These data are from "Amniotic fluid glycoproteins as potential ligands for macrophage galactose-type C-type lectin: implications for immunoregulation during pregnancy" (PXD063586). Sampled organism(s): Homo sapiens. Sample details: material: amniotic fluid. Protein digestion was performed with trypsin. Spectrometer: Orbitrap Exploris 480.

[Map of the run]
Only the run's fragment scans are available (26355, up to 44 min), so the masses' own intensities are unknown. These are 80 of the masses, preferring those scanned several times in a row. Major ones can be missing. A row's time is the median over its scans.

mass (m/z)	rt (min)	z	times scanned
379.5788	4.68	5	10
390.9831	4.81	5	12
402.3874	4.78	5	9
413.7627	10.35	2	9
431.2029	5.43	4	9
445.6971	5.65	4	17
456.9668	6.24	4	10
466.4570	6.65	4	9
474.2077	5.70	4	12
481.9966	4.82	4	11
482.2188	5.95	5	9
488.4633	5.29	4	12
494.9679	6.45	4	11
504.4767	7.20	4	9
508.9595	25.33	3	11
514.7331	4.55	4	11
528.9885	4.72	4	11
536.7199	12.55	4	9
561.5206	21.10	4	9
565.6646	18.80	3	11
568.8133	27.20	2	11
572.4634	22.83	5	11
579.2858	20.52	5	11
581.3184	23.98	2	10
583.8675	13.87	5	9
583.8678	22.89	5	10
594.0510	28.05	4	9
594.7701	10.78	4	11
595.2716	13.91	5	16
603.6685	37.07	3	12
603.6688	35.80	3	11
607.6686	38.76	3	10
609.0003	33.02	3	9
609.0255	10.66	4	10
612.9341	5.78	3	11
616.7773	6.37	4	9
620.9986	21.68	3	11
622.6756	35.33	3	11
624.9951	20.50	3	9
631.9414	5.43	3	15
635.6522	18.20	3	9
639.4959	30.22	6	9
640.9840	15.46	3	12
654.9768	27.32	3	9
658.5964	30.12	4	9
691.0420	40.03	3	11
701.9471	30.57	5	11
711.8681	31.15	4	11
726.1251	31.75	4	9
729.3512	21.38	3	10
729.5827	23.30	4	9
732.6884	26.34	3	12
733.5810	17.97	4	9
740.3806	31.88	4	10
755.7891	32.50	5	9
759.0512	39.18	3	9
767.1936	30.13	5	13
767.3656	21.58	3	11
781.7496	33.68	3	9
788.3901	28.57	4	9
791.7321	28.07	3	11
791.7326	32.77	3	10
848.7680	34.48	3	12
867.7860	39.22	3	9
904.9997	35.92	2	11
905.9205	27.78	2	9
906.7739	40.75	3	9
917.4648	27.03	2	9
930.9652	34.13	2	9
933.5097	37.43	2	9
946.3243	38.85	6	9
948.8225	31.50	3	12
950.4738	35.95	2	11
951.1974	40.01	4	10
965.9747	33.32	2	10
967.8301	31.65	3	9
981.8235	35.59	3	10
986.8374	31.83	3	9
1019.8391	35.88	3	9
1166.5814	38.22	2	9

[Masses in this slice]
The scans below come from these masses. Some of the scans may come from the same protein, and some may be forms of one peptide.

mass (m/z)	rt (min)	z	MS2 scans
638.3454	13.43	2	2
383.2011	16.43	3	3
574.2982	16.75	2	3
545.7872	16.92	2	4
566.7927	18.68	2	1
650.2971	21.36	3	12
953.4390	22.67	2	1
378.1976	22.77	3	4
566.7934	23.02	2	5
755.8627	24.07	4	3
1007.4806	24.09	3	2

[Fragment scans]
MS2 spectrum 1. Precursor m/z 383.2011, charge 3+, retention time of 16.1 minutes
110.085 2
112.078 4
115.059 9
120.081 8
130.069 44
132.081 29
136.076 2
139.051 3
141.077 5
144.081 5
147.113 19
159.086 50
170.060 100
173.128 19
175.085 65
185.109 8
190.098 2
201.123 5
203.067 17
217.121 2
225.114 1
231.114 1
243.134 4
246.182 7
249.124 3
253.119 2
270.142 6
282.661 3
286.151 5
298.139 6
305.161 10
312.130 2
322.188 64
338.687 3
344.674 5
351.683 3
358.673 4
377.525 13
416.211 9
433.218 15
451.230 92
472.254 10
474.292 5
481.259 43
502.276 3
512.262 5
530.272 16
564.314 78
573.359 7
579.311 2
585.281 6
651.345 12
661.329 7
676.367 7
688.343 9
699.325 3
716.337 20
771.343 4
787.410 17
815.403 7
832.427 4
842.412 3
Rank 1: WERPFE(+57.02)VK [0.40]
Protein: Alpha-1-antitrypsin (SERPINA1, P01009), if the peptide is right
Fragment ions: 147.11 = y1, 246.18 = y2, 579.31 = y4, 676.37 = y5, 338.69 = y5^2+, 481.26 = y7^2+, 472.25 = y7-H2O^2+, 699.33 = b5-NH3, 377.53 = precursor-NH3^3+, 120.08 = immonium F

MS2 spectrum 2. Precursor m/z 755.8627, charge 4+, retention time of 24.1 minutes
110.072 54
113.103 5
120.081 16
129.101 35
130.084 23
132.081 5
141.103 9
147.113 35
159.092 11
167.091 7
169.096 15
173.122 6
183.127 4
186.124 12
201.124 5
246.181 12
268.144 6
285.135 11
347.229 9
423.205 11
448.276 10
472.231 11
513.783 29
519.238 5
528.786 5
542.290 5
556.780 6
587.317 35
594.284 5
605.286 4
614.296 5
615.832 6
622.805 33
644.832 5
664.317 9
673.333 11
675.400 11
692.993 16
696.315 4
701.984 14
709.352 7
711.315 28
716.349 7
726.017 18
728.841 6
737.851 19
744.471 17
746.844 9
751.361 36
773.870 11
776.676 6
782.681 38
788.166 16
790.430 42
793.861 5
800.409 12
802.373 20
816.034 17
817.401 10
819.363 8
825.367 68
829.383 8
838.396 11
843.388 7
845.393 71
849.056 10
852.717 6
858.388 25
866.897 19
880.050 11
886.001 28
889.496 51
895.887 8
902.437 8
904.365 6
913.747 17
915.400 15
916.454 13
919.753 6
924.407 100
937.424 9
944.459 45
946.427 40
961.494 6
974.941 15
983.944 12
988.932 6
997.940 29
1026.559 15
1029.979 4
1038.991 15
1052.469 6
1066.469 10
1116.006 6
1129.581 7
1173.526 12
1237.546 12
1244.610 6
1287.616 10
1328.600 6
Rank 1: WERPFEVK(+57.02)DTEEEDFHVDQVTTVK [0.80] / WERPFEVKD(+57.02)TEEEDFHVDQVTTVK [0.10]
Protein: Alpha-1-antitrypsin (SERPINA1, P01009)
Fragment ions under the best match: 147.11 = y1, 246.18 = y2, 347.23 = y3, 448.28 = y4, 675.40 = y6, 790.43 = y7, 889.50 = y8, 1026.56 = y9, 513.78 = y9^2+, 587.32 = y10^2+, 644.83 = y11^2+, 709.35 = y12^2+, 773.87 = y13^2+, 838.40 = y14^2+, 946.43 = y16^2+, 1038.99 = y17^2+, 692.99 = y17^3+, 726.02 = y18^3+, 902.44 = y22^3+, 472.23 = b3, 716.35 = b5, 845.39 = b6, 423.21 = b6^2+, 944.46 = b7, 1129.58 = b8, 1244.61 = b9, 622.81 = b9^2+, 673.33 = b10^2+, 737.85 = b11^2+, 802.37 = b12^2+, 866.90 = b13^2+, 924.41 = b14^2+, 997.94 = b15^2+, 1066.47 = b16^2+, 711.32 = b16^3+, 1116.01 = b17^2+, 1173.53 = b18^2+, 782.68 = b18^3+, 1237.55 = b19^2+, 825.37 = b19^3+, 858.39 = b20^3+, 129.10 = y1-H2O, 130.08 = y1-NH3, 829.38 = y14-H2O^2+, 937.42 = y16-H2O^2+, 1029.98 = y17-H2O^2+, 556.78 = b8-NH3^2+, 614.30 = b9-NH3^2+, 664.32 = b10-H2O^2+, 728.84 = b11-H2O^2+, 793.86 = b12-NH3^2+, 915.40 = b14-H2O^2+, 988.93 = b15-H2O^2+, 1328.60 = b21-H2O^2+, 817.40 = a6, 751.36 = precursor-H2O^4+, 201.12 = internal VT, 285.14 = internal FH, 110.07 = immonium H, 120.08 = immonium F, 159.09 = immonium W

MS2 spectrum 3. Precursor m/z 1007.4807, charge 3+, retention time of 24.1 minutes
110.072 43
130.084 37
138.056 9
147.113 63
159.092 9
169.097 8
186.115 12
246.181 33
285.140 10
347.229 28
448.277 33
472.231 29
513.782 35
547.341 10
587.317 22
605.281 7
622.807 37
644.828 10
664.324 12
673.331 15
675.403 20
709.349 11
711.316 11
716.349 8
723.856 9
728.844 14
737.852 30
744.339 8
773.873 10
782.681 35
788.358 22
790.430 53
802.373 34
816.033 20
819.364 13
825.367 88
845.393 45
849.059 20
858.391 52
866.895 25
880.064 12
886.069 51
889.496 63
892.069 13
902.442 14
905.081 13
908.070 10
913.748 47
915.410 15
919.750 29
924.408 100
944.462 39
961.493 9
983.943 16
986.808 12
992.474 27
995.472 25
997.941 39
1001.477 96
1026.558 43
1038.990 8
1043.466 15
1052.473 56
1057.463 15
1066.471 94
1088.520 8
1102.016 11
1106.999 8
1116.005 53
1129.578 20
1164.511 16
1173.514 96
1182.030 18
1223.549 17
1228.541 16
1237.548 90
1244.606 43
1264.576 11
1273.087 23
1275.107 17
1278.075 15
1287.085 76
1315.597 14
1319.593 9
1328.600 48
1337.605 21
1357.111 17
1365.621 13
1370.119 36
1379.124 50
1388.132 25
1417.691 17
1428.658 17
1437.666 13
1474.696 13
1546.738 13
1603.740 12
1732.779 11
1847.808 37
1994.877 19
Rank 1: WERPFEVK(+57.02)DTEEEDFHVDQVTTVK [0.85]
Protein: Alpha-1-antitrypsin (SERPINA1, P01009)
Fragment ions: 147.11 = y1, 246.18 = y2, 347.23 = y3, 448.28 = y4, 547.34 = y5, 675.40 = y6, 790.43 = y7, 889.50 = y8, 1026.56 = y9, 513.78 = y9^2+, 587.32 = y10^2+, 644.83 = y11^2+, 1417.69 = y12, 709.35 = y12^2+, 1546.74 = y13, 773.87 = y13^2+, 1038.99 = y17^2+, 1088.52 = y18^2+, 1275.11 = y21^2+, 902.44 = y22^3+, 472.23 = b3, 716.35 = b5, 845.39 = b6, 944.46 = b7, 1129.58 = b8, 1244.61 = b9, 622.81 = b9^2+, 673.33 = b10^2+, 1474.70 = b11, 737.85 = b11^2+, 1603.74 = b12, 802.37 = b12^2+, 1732.78 = b13, 866.90 = b13^2+, 1847.81 = b14, 924.41 = b14^2+, 1994.88 = b15, 997.94 = b15^2+, 1066.47 = b16^2+, 1116.01 = b17^2+, 1173.51 = b18^2+, 1237.55 = b19^2+, 1287.09 = b20^2+, 1337.61 = b21^2+, 1388.13 = b22^2+, 1437.67 = b23^2+, 130.08 = y1-NH3, 664.32 = b10-H2O^2+, 728.84 = b11-H2O^2+, 915.41 = b14-H2O^2+, 1057.46 = b16-H2O^2+, 1107.00 = b17-H2O^2+, 1164.51 = b18-H2O^2+, 1228.54 = b19-H2O^2+, 1278.08 = b20-H2O^2+, 1328.60 = b21-H2O^2+, 1379.12 = b22-H2O^2+, 1428.66 = b23-H2O^2+, 1001.48 = precursor-H2O^3+, 110.07 = immonium H, 159.09 = immonium W

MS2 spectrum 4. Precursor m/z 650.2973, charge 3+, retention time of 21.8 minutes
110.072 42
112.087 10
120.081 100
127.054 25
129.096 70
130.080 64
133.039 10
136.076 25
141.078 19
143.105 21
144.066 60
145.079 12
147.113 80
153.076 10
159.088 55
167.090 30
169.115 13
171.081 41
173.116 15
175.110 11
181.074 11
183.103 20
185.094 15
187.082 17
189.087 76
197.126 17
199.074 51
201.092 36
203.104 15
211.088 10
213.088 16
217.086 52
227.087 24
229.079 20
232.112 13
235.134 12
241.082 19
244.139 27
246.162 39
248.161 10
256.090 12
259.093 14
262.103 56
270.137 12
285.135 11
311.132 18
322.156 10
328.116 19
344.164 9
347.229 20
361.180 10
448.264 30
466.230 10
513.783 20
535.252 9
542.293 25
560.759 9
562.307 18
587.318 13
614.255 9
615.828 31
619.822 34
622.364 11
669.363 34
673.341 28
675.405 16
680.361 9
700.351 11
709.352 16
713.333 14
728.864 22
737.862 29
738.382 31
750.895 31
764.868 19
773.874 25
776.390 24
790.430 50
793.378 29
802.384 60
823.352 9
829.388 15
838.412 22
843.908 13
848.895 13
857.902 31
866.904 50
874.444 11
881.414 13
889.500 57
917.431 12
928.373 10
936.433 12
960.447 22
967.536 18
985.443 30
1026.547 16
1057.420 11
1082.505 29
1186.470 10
Rank 1: DTEEEDFH(+57.02)VDQVTTVK [0.40] / DTEEED(+57.02)FHVDQVTTVK [0.25]
Protein: Alpha-1-antitrypsin (SERPINA1, P01009), if the peptide is right
Fragment ions under the best match: 147.11 = y1, 347.23 = y3, 675.41 = y6, 790.43 = y7, 889.50 = y8, 542.29 = y9^2+, 615.83 = y10^2+, 673.34 = y11^2+, 737.86 = y12^2+, 802.38 = y13^2+, 866.90 = y14^2+, 917.43 = y15^2+, 728.86 = y12-H2O^2+, 793.38 = y13-H2O^2+, 857.90 = y14-H2O^2+, 199.07 = b2-H2O, 328.12 = b3-H2O, 189.09 = a2, 110.07 = immonium H, 120.08 = immonium F

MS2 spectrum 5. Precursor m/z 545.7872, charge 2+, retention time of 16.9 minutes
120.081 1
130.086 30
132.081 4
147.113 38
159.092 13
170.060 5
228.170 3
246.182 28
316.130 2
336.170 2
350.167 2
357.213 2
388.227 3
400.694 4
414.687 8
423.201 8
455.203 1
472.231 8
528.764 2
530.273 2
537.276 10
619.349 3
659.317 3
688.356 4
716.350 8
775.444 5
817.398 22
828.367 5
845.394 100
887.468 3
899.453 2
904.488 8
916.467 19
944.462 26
Relative to scan 3, the neutral mass is about 1929.86 Da lighter. Shared peaks include that scan's b3, b5, b6, b7, y1 and y2. Shifted by that mass, divided by the ion's charge: that scan's b22^2+ to 423.20 (b6^2+ here).
Rank 1: WERPFEVK [0.99]
Protein: Alpha-1-antitrypsin (SERPINA1, P01009)
Fragment ions: 147.11 = y1, 246.18 = y2, 619.35 = y5, 775.44 = y6, 388.23 = y6^2+, 904.49 = y7, 316.13 = b2, 472.23 = b3, 716.35 = b5, 845.39 = b6, 423.20 = b6^2+, 944.46 = b7, 130.09 = y1-NH3, 228.17 = y2-H2O, 357.21 = y3-H2O, 887.47 = y7-NH3, 455.20 = b3-NH3, 350.17 = b5-NH3^2+, 828.37 = b6-NH3, 414.69 = b6-NH3^2+, 688.36 = a5, 817.40 = a6, 916.47 = a7, 537.28 = precursor-NH3^2+, 530.27 = internal ERPF, 120.08 = immonium F, 159.09 = immonium W

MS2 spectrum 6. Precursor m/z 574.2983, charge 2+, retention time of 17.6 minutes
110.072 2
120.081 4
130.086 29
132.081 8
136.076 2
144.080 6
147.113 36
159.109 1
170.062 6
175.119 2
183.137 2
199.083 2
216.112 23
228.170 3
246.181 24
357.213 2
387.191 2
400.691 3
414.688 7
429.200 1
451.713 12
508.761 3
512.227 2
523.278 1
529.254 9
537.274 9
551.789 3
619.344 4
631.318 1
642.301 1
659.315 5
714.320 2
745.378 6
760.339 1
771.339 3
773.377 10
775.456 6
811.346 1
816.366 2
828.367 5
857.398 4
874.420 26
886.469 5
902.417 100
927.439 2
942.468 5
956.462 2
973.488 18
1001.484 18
Rank 1: (+57.02)-WERPFEVK [0.50] / WE(+57.02)RPFEVK [0.20]
Protein: Alpha-1-antitrypsin (SERPINA1, P01009), if the peptide is right
Fragment ions under the best match: 147.11 = y1, 246.18 = y2, 619.34 = y5, 529.25 = b3, 773.38 = b5, 387.19 = b5^2+, 902.42 = b6, 451.71 = b6^2+, 1001.48 = b7, 130.09 = y1-NH3, 228.17 = y2-H2O, 357.21 = y3-H2O, 512.23 = b3-NH3, 216.11 = a1, 745.38 = a5, 874.42 = a6, 973.49 = a7, 120.08 = immonium F

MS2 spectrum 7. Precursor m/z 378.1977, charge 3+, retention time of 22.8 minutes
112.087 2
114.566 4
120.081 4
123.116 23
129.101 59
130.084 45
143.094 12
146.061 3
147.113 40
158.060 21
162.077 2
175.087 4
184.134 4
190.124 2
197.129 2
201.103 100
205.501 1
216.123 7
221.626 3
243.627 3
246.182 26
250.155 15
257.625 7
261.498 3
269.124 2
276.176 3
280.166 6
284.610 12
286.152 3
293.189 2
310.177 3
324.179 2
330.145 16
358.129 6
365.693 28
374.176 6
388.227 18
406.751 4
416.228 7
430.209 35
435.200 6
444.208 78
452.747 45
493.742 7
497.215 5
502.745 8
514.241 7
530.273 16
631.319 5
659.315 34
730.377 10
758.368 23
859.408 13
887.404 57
Against scan 5, this peptide measures about 42.01 Da heavier. Recurring here: that scan's y1, y2 and y6^2+. Moved by the same mass, divided by the ion's charge: that scan's b3 to 514.24, b5 to 758.37, b6 to 887.40, b6^2+ to 444.21.
Rank 1: (+42.01)-WERPFEVK [0.90]
Protein: Alpha-1-antitrypsin (SERPINA1, P01009)
Fragment ions: 147.11 = y1, 246.18 = y2, 310.18 = y5^2+, 388.23 = y6^2+, 452.75 = y7^2+, 514.24 = b3, 257.63 = b3^2+, 758.37 = b5, 887.40 = b6, 444.21 = b6^2+, 493.74 = b7^2+, 129.10 = y1-H2O, 497.22 = b3-NH3, 435.20 = b6-H2O^2+, 201.10 = a1, 330.15 = a2, 859.41 = a6, 286.15 = internal ER, 530.27 = internal ERPF, 112.09 = immonium R-NH3, 120.08 = immonium F

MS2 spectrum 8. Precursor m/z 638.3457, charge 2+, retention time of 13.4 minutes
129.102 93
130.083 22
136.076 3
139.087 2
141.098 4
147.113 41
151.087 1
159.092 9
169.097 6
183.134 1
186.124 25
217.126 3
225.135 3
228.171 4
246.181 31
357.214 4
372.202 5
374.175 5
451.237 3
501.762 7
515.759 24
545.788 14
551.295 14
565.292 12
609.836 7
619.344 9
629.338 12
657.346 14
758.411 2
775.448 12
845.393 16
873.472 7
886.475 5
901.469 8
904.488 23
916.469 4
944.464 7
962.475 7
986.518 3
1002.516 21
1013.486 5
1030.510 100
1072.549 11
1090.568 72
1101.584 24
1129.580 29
Compared with scan 5, the neutral mass is about 185.12 Da heavier. The peaks in common include that scan's y1, y2, y5, y6 and y7. Shifted by that mass, divided by the ion's charge: scan 5's b3 to 657.35 (b5 here), b5 to 901.47 (b7 here), b6 to 1030.51 (b8 here), b6^2+ to 515.76 (b8^2+ here), b7 to 1129.58 (b9 here).
Rank 1: GKWERPFEVK [0.99]
Protein: Alpha-1-antitrypsin (SERPINA1, P01009)
Fragment ions: 147.11 = y1, 246.18 = y2, 619.34 = y5, 775.45 = y6, 904.49 = y7, 1090.57 = y8, 545.79 = y8^2+, 609.84 = y9^2+, 186.12 = b2, 372.20 = b3, 657.35 = b5, 901.47 = b7, 451.24 = b7^2+, 1030.51 = b8, 515.76 = b8^2+, 1129.58 = b9, 565.29 = b9^2+, 129.10 = y1-H2O, 228.17 = y2-H2O, 357.21 = y3-H2O, 886.48 = y7-H2O, 1072.55 = y8-H2O, 169.10 = b2-NH3, 1013.49 = b8-NH3, 873.47 = a7, 1002.52 = a8, 1101.58 = a9, 629.34 = precursor-H2O^2+, 159.09 = immonium W

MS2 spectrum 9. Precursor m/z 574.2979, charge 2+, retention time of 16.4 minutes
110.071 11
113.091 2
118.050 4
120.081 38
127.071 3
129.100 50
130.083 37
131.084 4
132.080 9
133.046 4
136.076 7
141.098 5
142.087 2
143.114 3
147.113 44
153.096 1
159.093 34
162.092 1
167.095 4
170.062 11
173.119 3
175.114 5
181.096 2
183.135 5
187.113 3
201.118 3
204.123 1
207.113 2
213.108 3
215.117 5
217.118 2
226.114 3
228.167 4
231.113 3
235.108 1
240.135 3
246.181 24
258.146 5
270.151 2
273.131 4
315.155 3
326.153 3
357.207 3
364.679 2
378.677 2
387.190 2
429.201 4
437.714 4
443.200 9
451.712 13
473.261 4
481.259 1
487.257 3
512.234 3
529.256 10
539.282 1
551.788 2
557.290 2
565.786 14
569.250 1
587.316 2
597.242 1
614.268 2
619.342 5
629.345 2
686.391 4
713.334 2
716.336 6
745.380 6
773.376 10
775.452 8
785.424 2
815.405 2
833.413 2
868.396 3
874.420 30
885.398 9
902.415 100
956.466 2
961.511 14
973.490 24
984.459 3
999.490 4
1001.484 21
Against scan 5, the neutral mass is about 57.02 Da heavier. Recurring here: that scan's y1, y2, y5 and y6. Shifted by that mass, divided by the ion's charge: scan 5's b3 to 529.26, b5 to 773.38, b6 to 902.42, b6^2+ to 451.71, b7 to 1001.48.
Rank 1: WE(+57.02)RPFEVK [0.90]
Protein: Alpha-1-antitrypsin (SERPINA1, P01009)
Fragment ions: 147.11 = y1, 246.18 = y2, 619.34 = y5, 775.45 = y6, 961.51 = y7, 481.26 = y7^2+, 529.26 = b3, 773.38 = b5, 387.19 = b5^2+, 902.42 = b6, 451.71 = b6^2+, 1001.48 = b7, 378.68 = b5-NH3^2+, 885.40 = b6-NH3, 443.20 = b6-NH3^2+, 984.46 = b7-NH3, 745.38 = a5, 874.42 = a6, 973.49 = a7, 565.79 = precursor-NH3^2+, 120.08 = immonium F, 159.09 = immonium W

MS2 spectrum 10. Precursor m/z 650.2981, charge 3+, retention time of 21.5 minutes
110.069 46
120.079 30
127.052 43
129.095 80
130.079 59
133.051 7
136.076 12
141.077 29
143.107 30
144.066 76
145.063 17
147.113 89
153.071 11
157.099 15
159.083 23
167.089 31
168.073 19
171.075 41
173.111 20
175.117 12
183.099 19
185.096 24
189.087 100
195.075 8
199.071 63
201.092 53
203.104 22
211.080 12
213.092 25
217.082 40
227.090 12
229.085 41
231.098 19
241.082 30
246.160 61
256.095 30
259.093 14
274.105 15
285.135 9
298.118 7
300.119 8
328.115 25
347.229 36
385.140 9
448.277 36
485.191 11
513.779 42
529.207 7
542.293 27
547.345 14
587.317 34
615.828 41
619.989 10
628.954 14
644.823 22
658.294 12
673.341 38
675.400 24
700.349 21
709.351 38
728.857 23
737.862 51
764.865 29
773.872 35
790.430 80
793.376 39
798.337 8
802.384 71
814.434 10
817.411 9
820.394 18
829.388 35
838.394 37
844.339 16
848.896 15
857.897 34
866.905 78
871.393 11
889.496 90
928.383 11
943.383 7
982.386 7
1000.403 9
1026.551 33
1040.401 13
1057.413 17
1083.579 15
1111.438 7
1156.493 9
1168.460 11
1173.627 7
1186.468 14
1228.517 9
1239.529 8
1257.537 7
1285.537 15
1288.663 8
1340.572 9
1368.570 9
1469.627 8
Rank 1: DTEEEDFH(+57.02)VDQVTTVK [0.30] / DTEEE(+57.02)DFHVDQVTTVK [0.15] / DTEE(+57.02)EDFHVDQVTTVK [0.15] / DTEEED(+57.02)FHVDQVTTVK [0.10]
Protein: Alpha-1-antitrypsin (SERPINA1, P01009), if the peptide is right
Fragment ions under the best match: 147.11 = y1, 347.23 = y3, 448.28 = y4, 547.35 = y5, 675.40 = y6, 790.43 = y7, 889.50 = y8, 1083.58 = y9, 542.29 = y9^2+, 615.83 = y10^2+, 673.34 = y11^2+, 737.86 = y12^2+, 802.38 = y13^2+, 866.91 = y14^2+, 217.08 = b2, 728.86 = y12-H2O^2+, 793.38 = y13-H2O^2+, 857.90 = y14-H2O^2+, 199.07 = b2-H2O, 328.12 = b3-H2O, 189.09 = a2, 203.10 = internal TT, 231.10 = internal TE, 241.08 = internal EE-H2O, 259.09 = internal EE, 110.07 = immonium H, 120.08 = immonium F

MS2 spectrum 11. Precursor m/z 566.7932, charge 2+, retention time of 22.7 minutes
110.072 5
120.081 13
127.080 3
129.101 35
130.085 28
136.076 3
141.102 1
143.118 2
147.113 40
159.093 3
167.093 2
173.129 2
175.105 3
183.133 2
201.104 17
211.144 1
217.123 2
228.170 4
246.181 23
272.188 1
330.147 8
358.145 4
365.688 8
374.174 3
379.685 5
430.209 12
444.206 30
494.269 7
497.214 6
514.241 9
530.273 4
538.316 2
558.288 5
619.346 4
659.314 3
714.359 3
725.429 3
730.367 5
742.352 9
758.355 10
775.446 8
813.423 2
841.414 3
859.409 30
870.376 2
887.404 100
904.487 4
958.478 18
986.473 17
Same neutral mass as scan 7, in a different charge state and at about the same time. Recurring here: scan 7's b3, b5, b6, b6^2+, y1 and y2.
Rank 1: (+42.01)-WERPFEVK [0.90]
Protein: Alpha-1-antitrypsin (SERPINA1, P01009)
Fragment ions: 147.11 = y1, 246.18 = y2, 619.35 = y5, 775.45 = y6, 904.49 = y7, 514.24 = b3, 758.36 = b5, 379.69 = b5^2+, 887.40 = b6, 444.21 = b6^2+, 986.47 = b7, 129.10 = y1-H2O, 130.09 = y1-NH3, 228.17 = y2-H2O, 497.21 = b3-NH3, 870.38 = b6-NH3, 201.10 = a1, 330.15 = a2, 730.37 = a5, 859.41 = a6, 958.48 = a7, 530.27 = internal ERPF, 120.08 = immonium F, 159.09 = immonium W

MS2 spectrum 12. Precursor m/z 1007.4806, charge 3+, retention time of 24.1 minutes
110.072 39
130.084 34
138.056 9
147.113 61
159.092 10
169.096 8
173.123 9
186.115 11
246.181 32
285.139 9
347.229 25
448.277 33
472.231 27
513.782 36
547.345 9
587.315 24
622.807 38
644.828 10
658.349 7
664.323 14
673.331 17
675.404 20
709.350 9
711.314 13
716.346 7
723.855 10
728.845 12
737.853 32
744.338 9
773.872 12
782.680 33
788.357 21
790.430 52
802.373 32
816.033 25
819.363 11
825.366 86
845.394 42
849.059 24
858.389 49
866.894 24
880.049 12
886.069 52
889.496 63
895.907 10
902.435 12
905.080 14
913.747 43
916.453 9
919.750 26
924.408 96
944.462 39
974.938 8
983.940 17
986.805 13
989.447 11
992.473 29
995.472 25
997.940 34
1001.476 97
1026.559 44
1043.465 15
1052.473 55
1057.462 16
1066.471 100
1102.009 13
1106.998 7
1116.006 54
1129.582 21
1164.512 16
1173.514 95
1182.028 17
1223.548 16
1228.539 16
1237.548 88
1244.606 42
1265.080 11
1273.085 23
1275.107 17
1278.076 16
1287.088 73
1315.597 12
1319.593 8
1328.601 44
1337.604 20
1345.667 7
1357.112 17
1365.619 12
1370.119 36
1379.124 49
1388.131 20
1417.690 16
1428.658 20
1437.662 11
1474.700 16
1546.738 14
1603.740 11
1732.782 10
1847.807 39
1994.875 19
The same precursor as scan 3 and at about the same time. Recurring here: that scan's y10^2+, y11^2+, y12, y12^2+, y13, y13^2+, y21^2+ and y22^3+.
Rank 1: WERPFEVK(+57.02)DTEEEDFHVDQVTTVK [0.65] / WERPFEVKD(+57.02)TEEEDFHVDQVTTVK [0.10]
Protein: Alpha-1-antitrypsin (SERPINA1, P01009), if the peptide is right
Fragment ions under the best match: 147.11 = y1, 246.18 = y2, 347.23 = y3, 448.28 = y4, 547.35 = y5, 675.40 = y6, 790.43 = y7, 889.50 = y8, 1026.56 = y9, 513.78 = y9^2+, 587.32 = y10^2+, 644.83 = y11^2+, 1417.69 = y12, 709.35 = y12^2+, 1546.74 = y13, 773.87 = y13^2+, 1275.11 = y21^2+, 902.44 = y22^3+, 472.23 = b3, 716.35 = b5, 845.39 = b6, 944.46 = b7, 1129.58 = b8, 1244.61 = b9, 622.81 = b9^2+, 673.33 = b10^2+, 1474.70 = b11, 737.85 = b11^2+, 1603.74 = b12, 802.37 = b12^2+, 1732.78 = b13, 866.89 = b13^2+, 1847.81 = b14, 924.41 = b14^2+, 1994.88 = b15, 997.94 = b15^2+, 1066.47 = b16^2+, 1116.01 = b17^2+, 1173.51 = b18^2+, 1237.55 = b19^2+, 1287.09 = b20^2+, 1337.60 = b21^2+, 1388.13 = b22^2+, 1437.66 = b23^2+, 130.08 = y1-NH3, 664.32 = b10-H2O^2+, 728.85 = b11-H2O^2+, 858.39 = b13-NH3^2+, 1057.46 = b16-H2O^2+, 1107.00 = b17-H2O^2+, 1164.51 = b18-H2O^2+, 1228.54 = b19-H2O^2+, 1278.08 = b20-H2O^2+, 1379.12 = b22-H2O^2+, 1428.66 = b23-H2O^2+, 1001.48 = precursor-H2O^3+, 110.07 = immonium H, 159.09 = immonium W

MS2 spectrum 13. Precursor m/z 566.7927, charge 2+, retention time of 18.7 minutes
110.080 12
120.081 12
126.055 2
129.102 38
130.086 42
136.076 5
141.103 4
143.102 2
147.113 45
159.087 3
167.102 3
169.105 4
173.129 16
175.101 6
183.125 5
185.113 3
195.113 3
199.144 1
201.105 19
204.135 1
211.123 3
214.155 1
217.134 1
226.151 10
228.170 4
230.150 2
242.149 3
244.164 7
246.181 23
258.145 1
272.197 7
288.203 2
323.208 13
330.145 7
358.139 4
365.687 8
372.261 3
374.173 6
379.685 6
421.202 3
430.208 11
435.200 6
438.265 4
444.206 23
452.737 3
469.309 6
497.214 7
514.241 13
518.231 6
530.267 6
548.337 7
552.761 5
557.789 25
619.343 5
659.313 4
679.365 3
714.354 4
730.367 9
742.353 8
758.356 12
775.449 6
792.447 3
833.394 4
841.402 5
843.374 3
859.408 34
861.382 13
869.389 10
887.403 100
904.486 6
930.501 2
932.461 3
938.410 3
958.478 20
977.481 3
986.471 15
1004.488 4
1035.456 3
The same neutral mass as scan 7, in a different charge state, but 4 min earlier. Recurring here: scan 7's b3, b5, b6, b6^2+, y1 and y2.
Rank 1: (+42.01)-WERPFEVK [0.90]
Protein: Alpha-1-antitrypsin (SERPINA1, P01009)
Fragment ions: 147.11 = y1, 246.18 = y2, 619.34 = y5, 775.45 = y6, 904.49 = y7, 358.14 = b2, 514.24 = b3, 758.36 = b5, 379.69 = b5^2+, 887.40 = b6, 444.21 = b6^2+, 986.47 = b7, 129.10 = y1-H2O, 130.09 = y1-NH3, 228.17 = y2-H2O, 497.21 = b3-NH3, 869.39 = b6-H2O, 435.20 = b6-H2O^2+, 201.11 = a1, 330.15 = a2, 730.37 = a5, 859.41 = a6, 958.48 = a7, 557.79 = precursor-H2O^2+, 374.17 = internal PFE, 120.08 = immonium F

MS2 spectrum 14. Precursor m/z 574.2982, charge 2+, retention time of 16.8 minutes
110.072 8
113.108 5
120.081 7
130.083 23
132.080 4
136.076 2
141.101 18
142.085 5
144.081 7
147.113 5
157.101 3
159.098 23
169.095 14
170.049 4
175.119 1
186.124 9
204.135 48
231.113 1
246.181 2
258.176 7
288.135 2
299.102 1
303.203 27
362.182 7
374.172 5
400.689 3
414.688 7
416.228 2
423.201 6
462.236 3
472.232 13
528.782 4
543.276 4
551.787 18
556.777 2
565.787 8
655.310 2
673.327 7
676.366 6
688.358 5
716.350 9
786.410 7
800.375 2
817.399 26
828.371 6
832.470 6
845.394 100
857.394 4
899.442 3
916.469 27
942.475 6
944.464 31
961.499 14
Rank 1: no peptide assigned

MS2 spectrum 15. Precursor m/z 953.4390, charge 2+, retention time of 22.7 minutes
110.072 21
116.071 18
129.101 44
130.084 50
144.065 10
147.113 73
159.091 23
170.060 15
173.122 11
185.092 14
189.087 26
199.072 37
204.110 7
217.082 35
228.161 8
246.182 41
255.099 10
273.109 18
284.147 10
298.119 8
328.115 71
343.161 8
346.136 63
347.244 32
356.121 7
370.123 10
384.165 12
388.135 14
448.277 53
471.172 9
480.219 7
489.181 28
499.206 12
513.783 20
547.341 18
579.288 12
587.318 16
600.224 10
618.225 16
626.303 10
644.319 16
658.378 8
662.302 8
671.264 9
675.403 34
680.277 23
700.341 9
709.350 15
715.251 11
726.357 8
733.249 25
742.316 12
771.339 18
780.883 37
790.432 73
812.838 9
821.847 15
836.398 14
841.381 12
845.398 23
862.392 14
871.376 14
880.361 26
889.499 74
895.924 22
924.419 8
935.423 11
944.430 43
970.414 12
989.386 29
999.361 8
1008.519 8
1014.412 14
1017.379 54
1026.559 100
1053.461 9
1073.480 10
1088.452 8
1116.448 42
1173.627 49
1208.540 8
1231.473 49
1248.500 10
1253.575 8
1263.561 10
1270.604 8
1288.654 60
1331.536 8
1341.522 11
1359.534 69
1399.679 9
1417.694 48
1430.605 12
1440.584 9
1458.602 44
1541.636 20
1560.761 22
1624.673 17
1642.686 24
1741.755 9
Compared with scan 3, the neutral mass is about 1114.56 Da lighter. Recurring here: scan 3's y6, y7, y8, y9, y9^2+, y10^2+, y12 and y12^2+. Moved by the same mass, divided by the ion's charge: scan 3's b12 to 489.18 (b4 here), b13 to 618.23 (b5 here), b14 to 733.25 (b6 here), b19^2+ to 680.28 (b11^2+ here).
Rank 1: DTEE(+14.02)EDFHVDQVTTVK [0.90]
Protein: Alpha-1-antitrypsin (SERPINA1, P01009)
Fragment ions: 147.11 = y1, 246.18 = y2, 448.28 = y4, 547.34 = y5, 675.40 = y6, 790.43 = y7, 889.50 = y8, 1026.56 = y9, 513.78 = y9^2+, 1173.63 = y10, 587.32 = y10^2+, 1288.65 = y11, 1417.69 = y12, 709.35 = y12^2+, 1560.76 = y13, 780.88 = y13^2+, 845.40 = y14^2+, 895.92 = y15^2+, 217.08 = b2, 489.18 = b4, 618.23 = b5, 733.25 = b6, 1017.38 = b8, 1116.45 = b9, 1231.47 = b10, 1359.53 = b11, 680.28 = b11^2+, 1458.60 = b12, 129.10 = y1-H2O, 130.08 = y1-NH3, 658.38 = y6-NH3, 1399.68 = y12-H2O, 700.34 = y12-H2O^2+, 836.40 = y14-H2O^2+, 199.07 = b2-H2O, 328.12 = b3-H2O, 471.17 = b4-H2O, 999.36 = b8-H2O, 1341.52 = b11-H2O, 671.26 = b11-H2O^2+, 1440.58 = b12-H2O, 1541.64 = b13-H2O, 1642.69 = b14-H2O, 821.85 = b14-H2O^2+, 1741.76 = b15-H2O, 871.38 = b15-H2O^2+, 189.09 = a2, 989.39 = a8, 1088.45 = a9, 1331.54 = a11, 1430.61 = a12, 944.43 = precursor-H2O^2+, 255.10 = internal EE(+14.02)-H2O, 273.11 = internal EE(+14.02), 343.16 = internal VDQ, 370.12 = internal E(+14.02)ED-H2O, 388.14 = internal E(+14.02)ED, 480.22 = internal HVDQ, 110.07 = immonium H

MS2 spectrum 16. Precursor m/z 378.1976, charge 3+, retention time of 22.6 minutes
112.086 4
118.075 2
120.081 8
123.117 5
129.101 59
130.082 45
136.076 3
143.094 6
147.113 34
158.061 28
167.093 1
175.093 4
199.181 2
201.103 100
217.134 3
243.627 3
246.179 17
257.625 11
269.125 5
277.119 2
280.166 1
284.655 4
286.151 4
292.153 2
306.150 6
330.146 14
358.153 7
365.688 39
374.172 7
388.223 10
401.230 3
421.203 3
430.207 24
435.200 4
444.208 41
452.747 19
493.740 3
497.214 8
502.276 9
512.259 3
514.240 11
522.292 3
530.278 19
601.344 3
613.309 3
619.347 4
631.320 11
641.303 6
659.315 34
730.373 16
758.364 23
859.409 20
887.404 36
The same neutral mass as scan 13, at another charge, but 4 min later. Recurring here: that scan's b3, b5, b6, b6^2+, y1, y2 and y5.
Rank 1: (+42.01)-WERPFEVK [0.90]
Protein: Alpha-1-antitrypsin (SERPINA1, P01009)
Fragment ions: 147.11 = y1, 246.18 = y2, 522.29 = y4, 619.35 = y5, 388.22 = y6^2+, 452.75 = y7^2+, 514.24 = b3, 257.63 = b3^2+, 306.15 = b4^2+, 758.36 = b5, 887.40 = b6, 444.21 = b6^2+, 493.74 = b7^2+, 129.10 = y1-H2O, 601.34 = y5-H2O, 497.21 = b3-NH3, 435.20 = b6-H2O^2+, 201.10 = a1, 330.15 = a2, 859.41 = a6, 277.12 = internal FE, 286.15 = internal ER, 374.17 = internal PFE, 401.23 = internal RPF, 112.09 = immonium R-NH3, 120.08 = immonium F

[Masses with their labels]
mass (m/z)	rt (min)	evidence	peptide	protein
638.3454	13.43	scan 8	GKWERPFEVK	SERPINA1
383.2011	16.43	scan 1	WERPFE(+57.02)VK (only a guess)	SERPINA1, if the peptide is right
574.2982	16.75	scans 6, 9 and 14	WE(+57.02)RPFEVK	SERPINA1
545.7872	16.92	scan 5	WERPFEVK	SERPINA1
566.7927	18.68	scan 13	(+42.01)-WERPFEVK	SERPINA1
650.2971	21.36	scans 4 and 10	DTEEEDFH(+57.02)VDQVTTVK (only a guess)	SERPINA1, if the peptide is right
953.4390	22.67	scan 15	DTEE(+14.02)EDFHVDQVTTVK	SERPINA1
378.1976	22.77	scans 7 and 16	(+42.01)-WERPFEVK	SERPINA1
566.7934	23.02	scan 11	(+42.01)-WERPFEVK	SERPINA1
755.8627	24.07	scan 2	WERPFEVK(+57.02)DTEEEDFHVDQVTTVK (site uncertain)	SERPINA1
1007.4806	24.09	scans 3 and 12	WERPFEVK(+57.02)DTEEEDFHVDQVTTVK	SERPINA1

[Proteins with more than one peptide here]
- Scans 2, 3, 5, 7, 8, 9, 11, 13, 15 and 16: 4 peptides of Alpha-1-antitrypsin (SERPINA1, P01009). These scans cover residues 216-241 of its 418 residues. Scans 1, 4, 6, 10 and 12 may belong here too.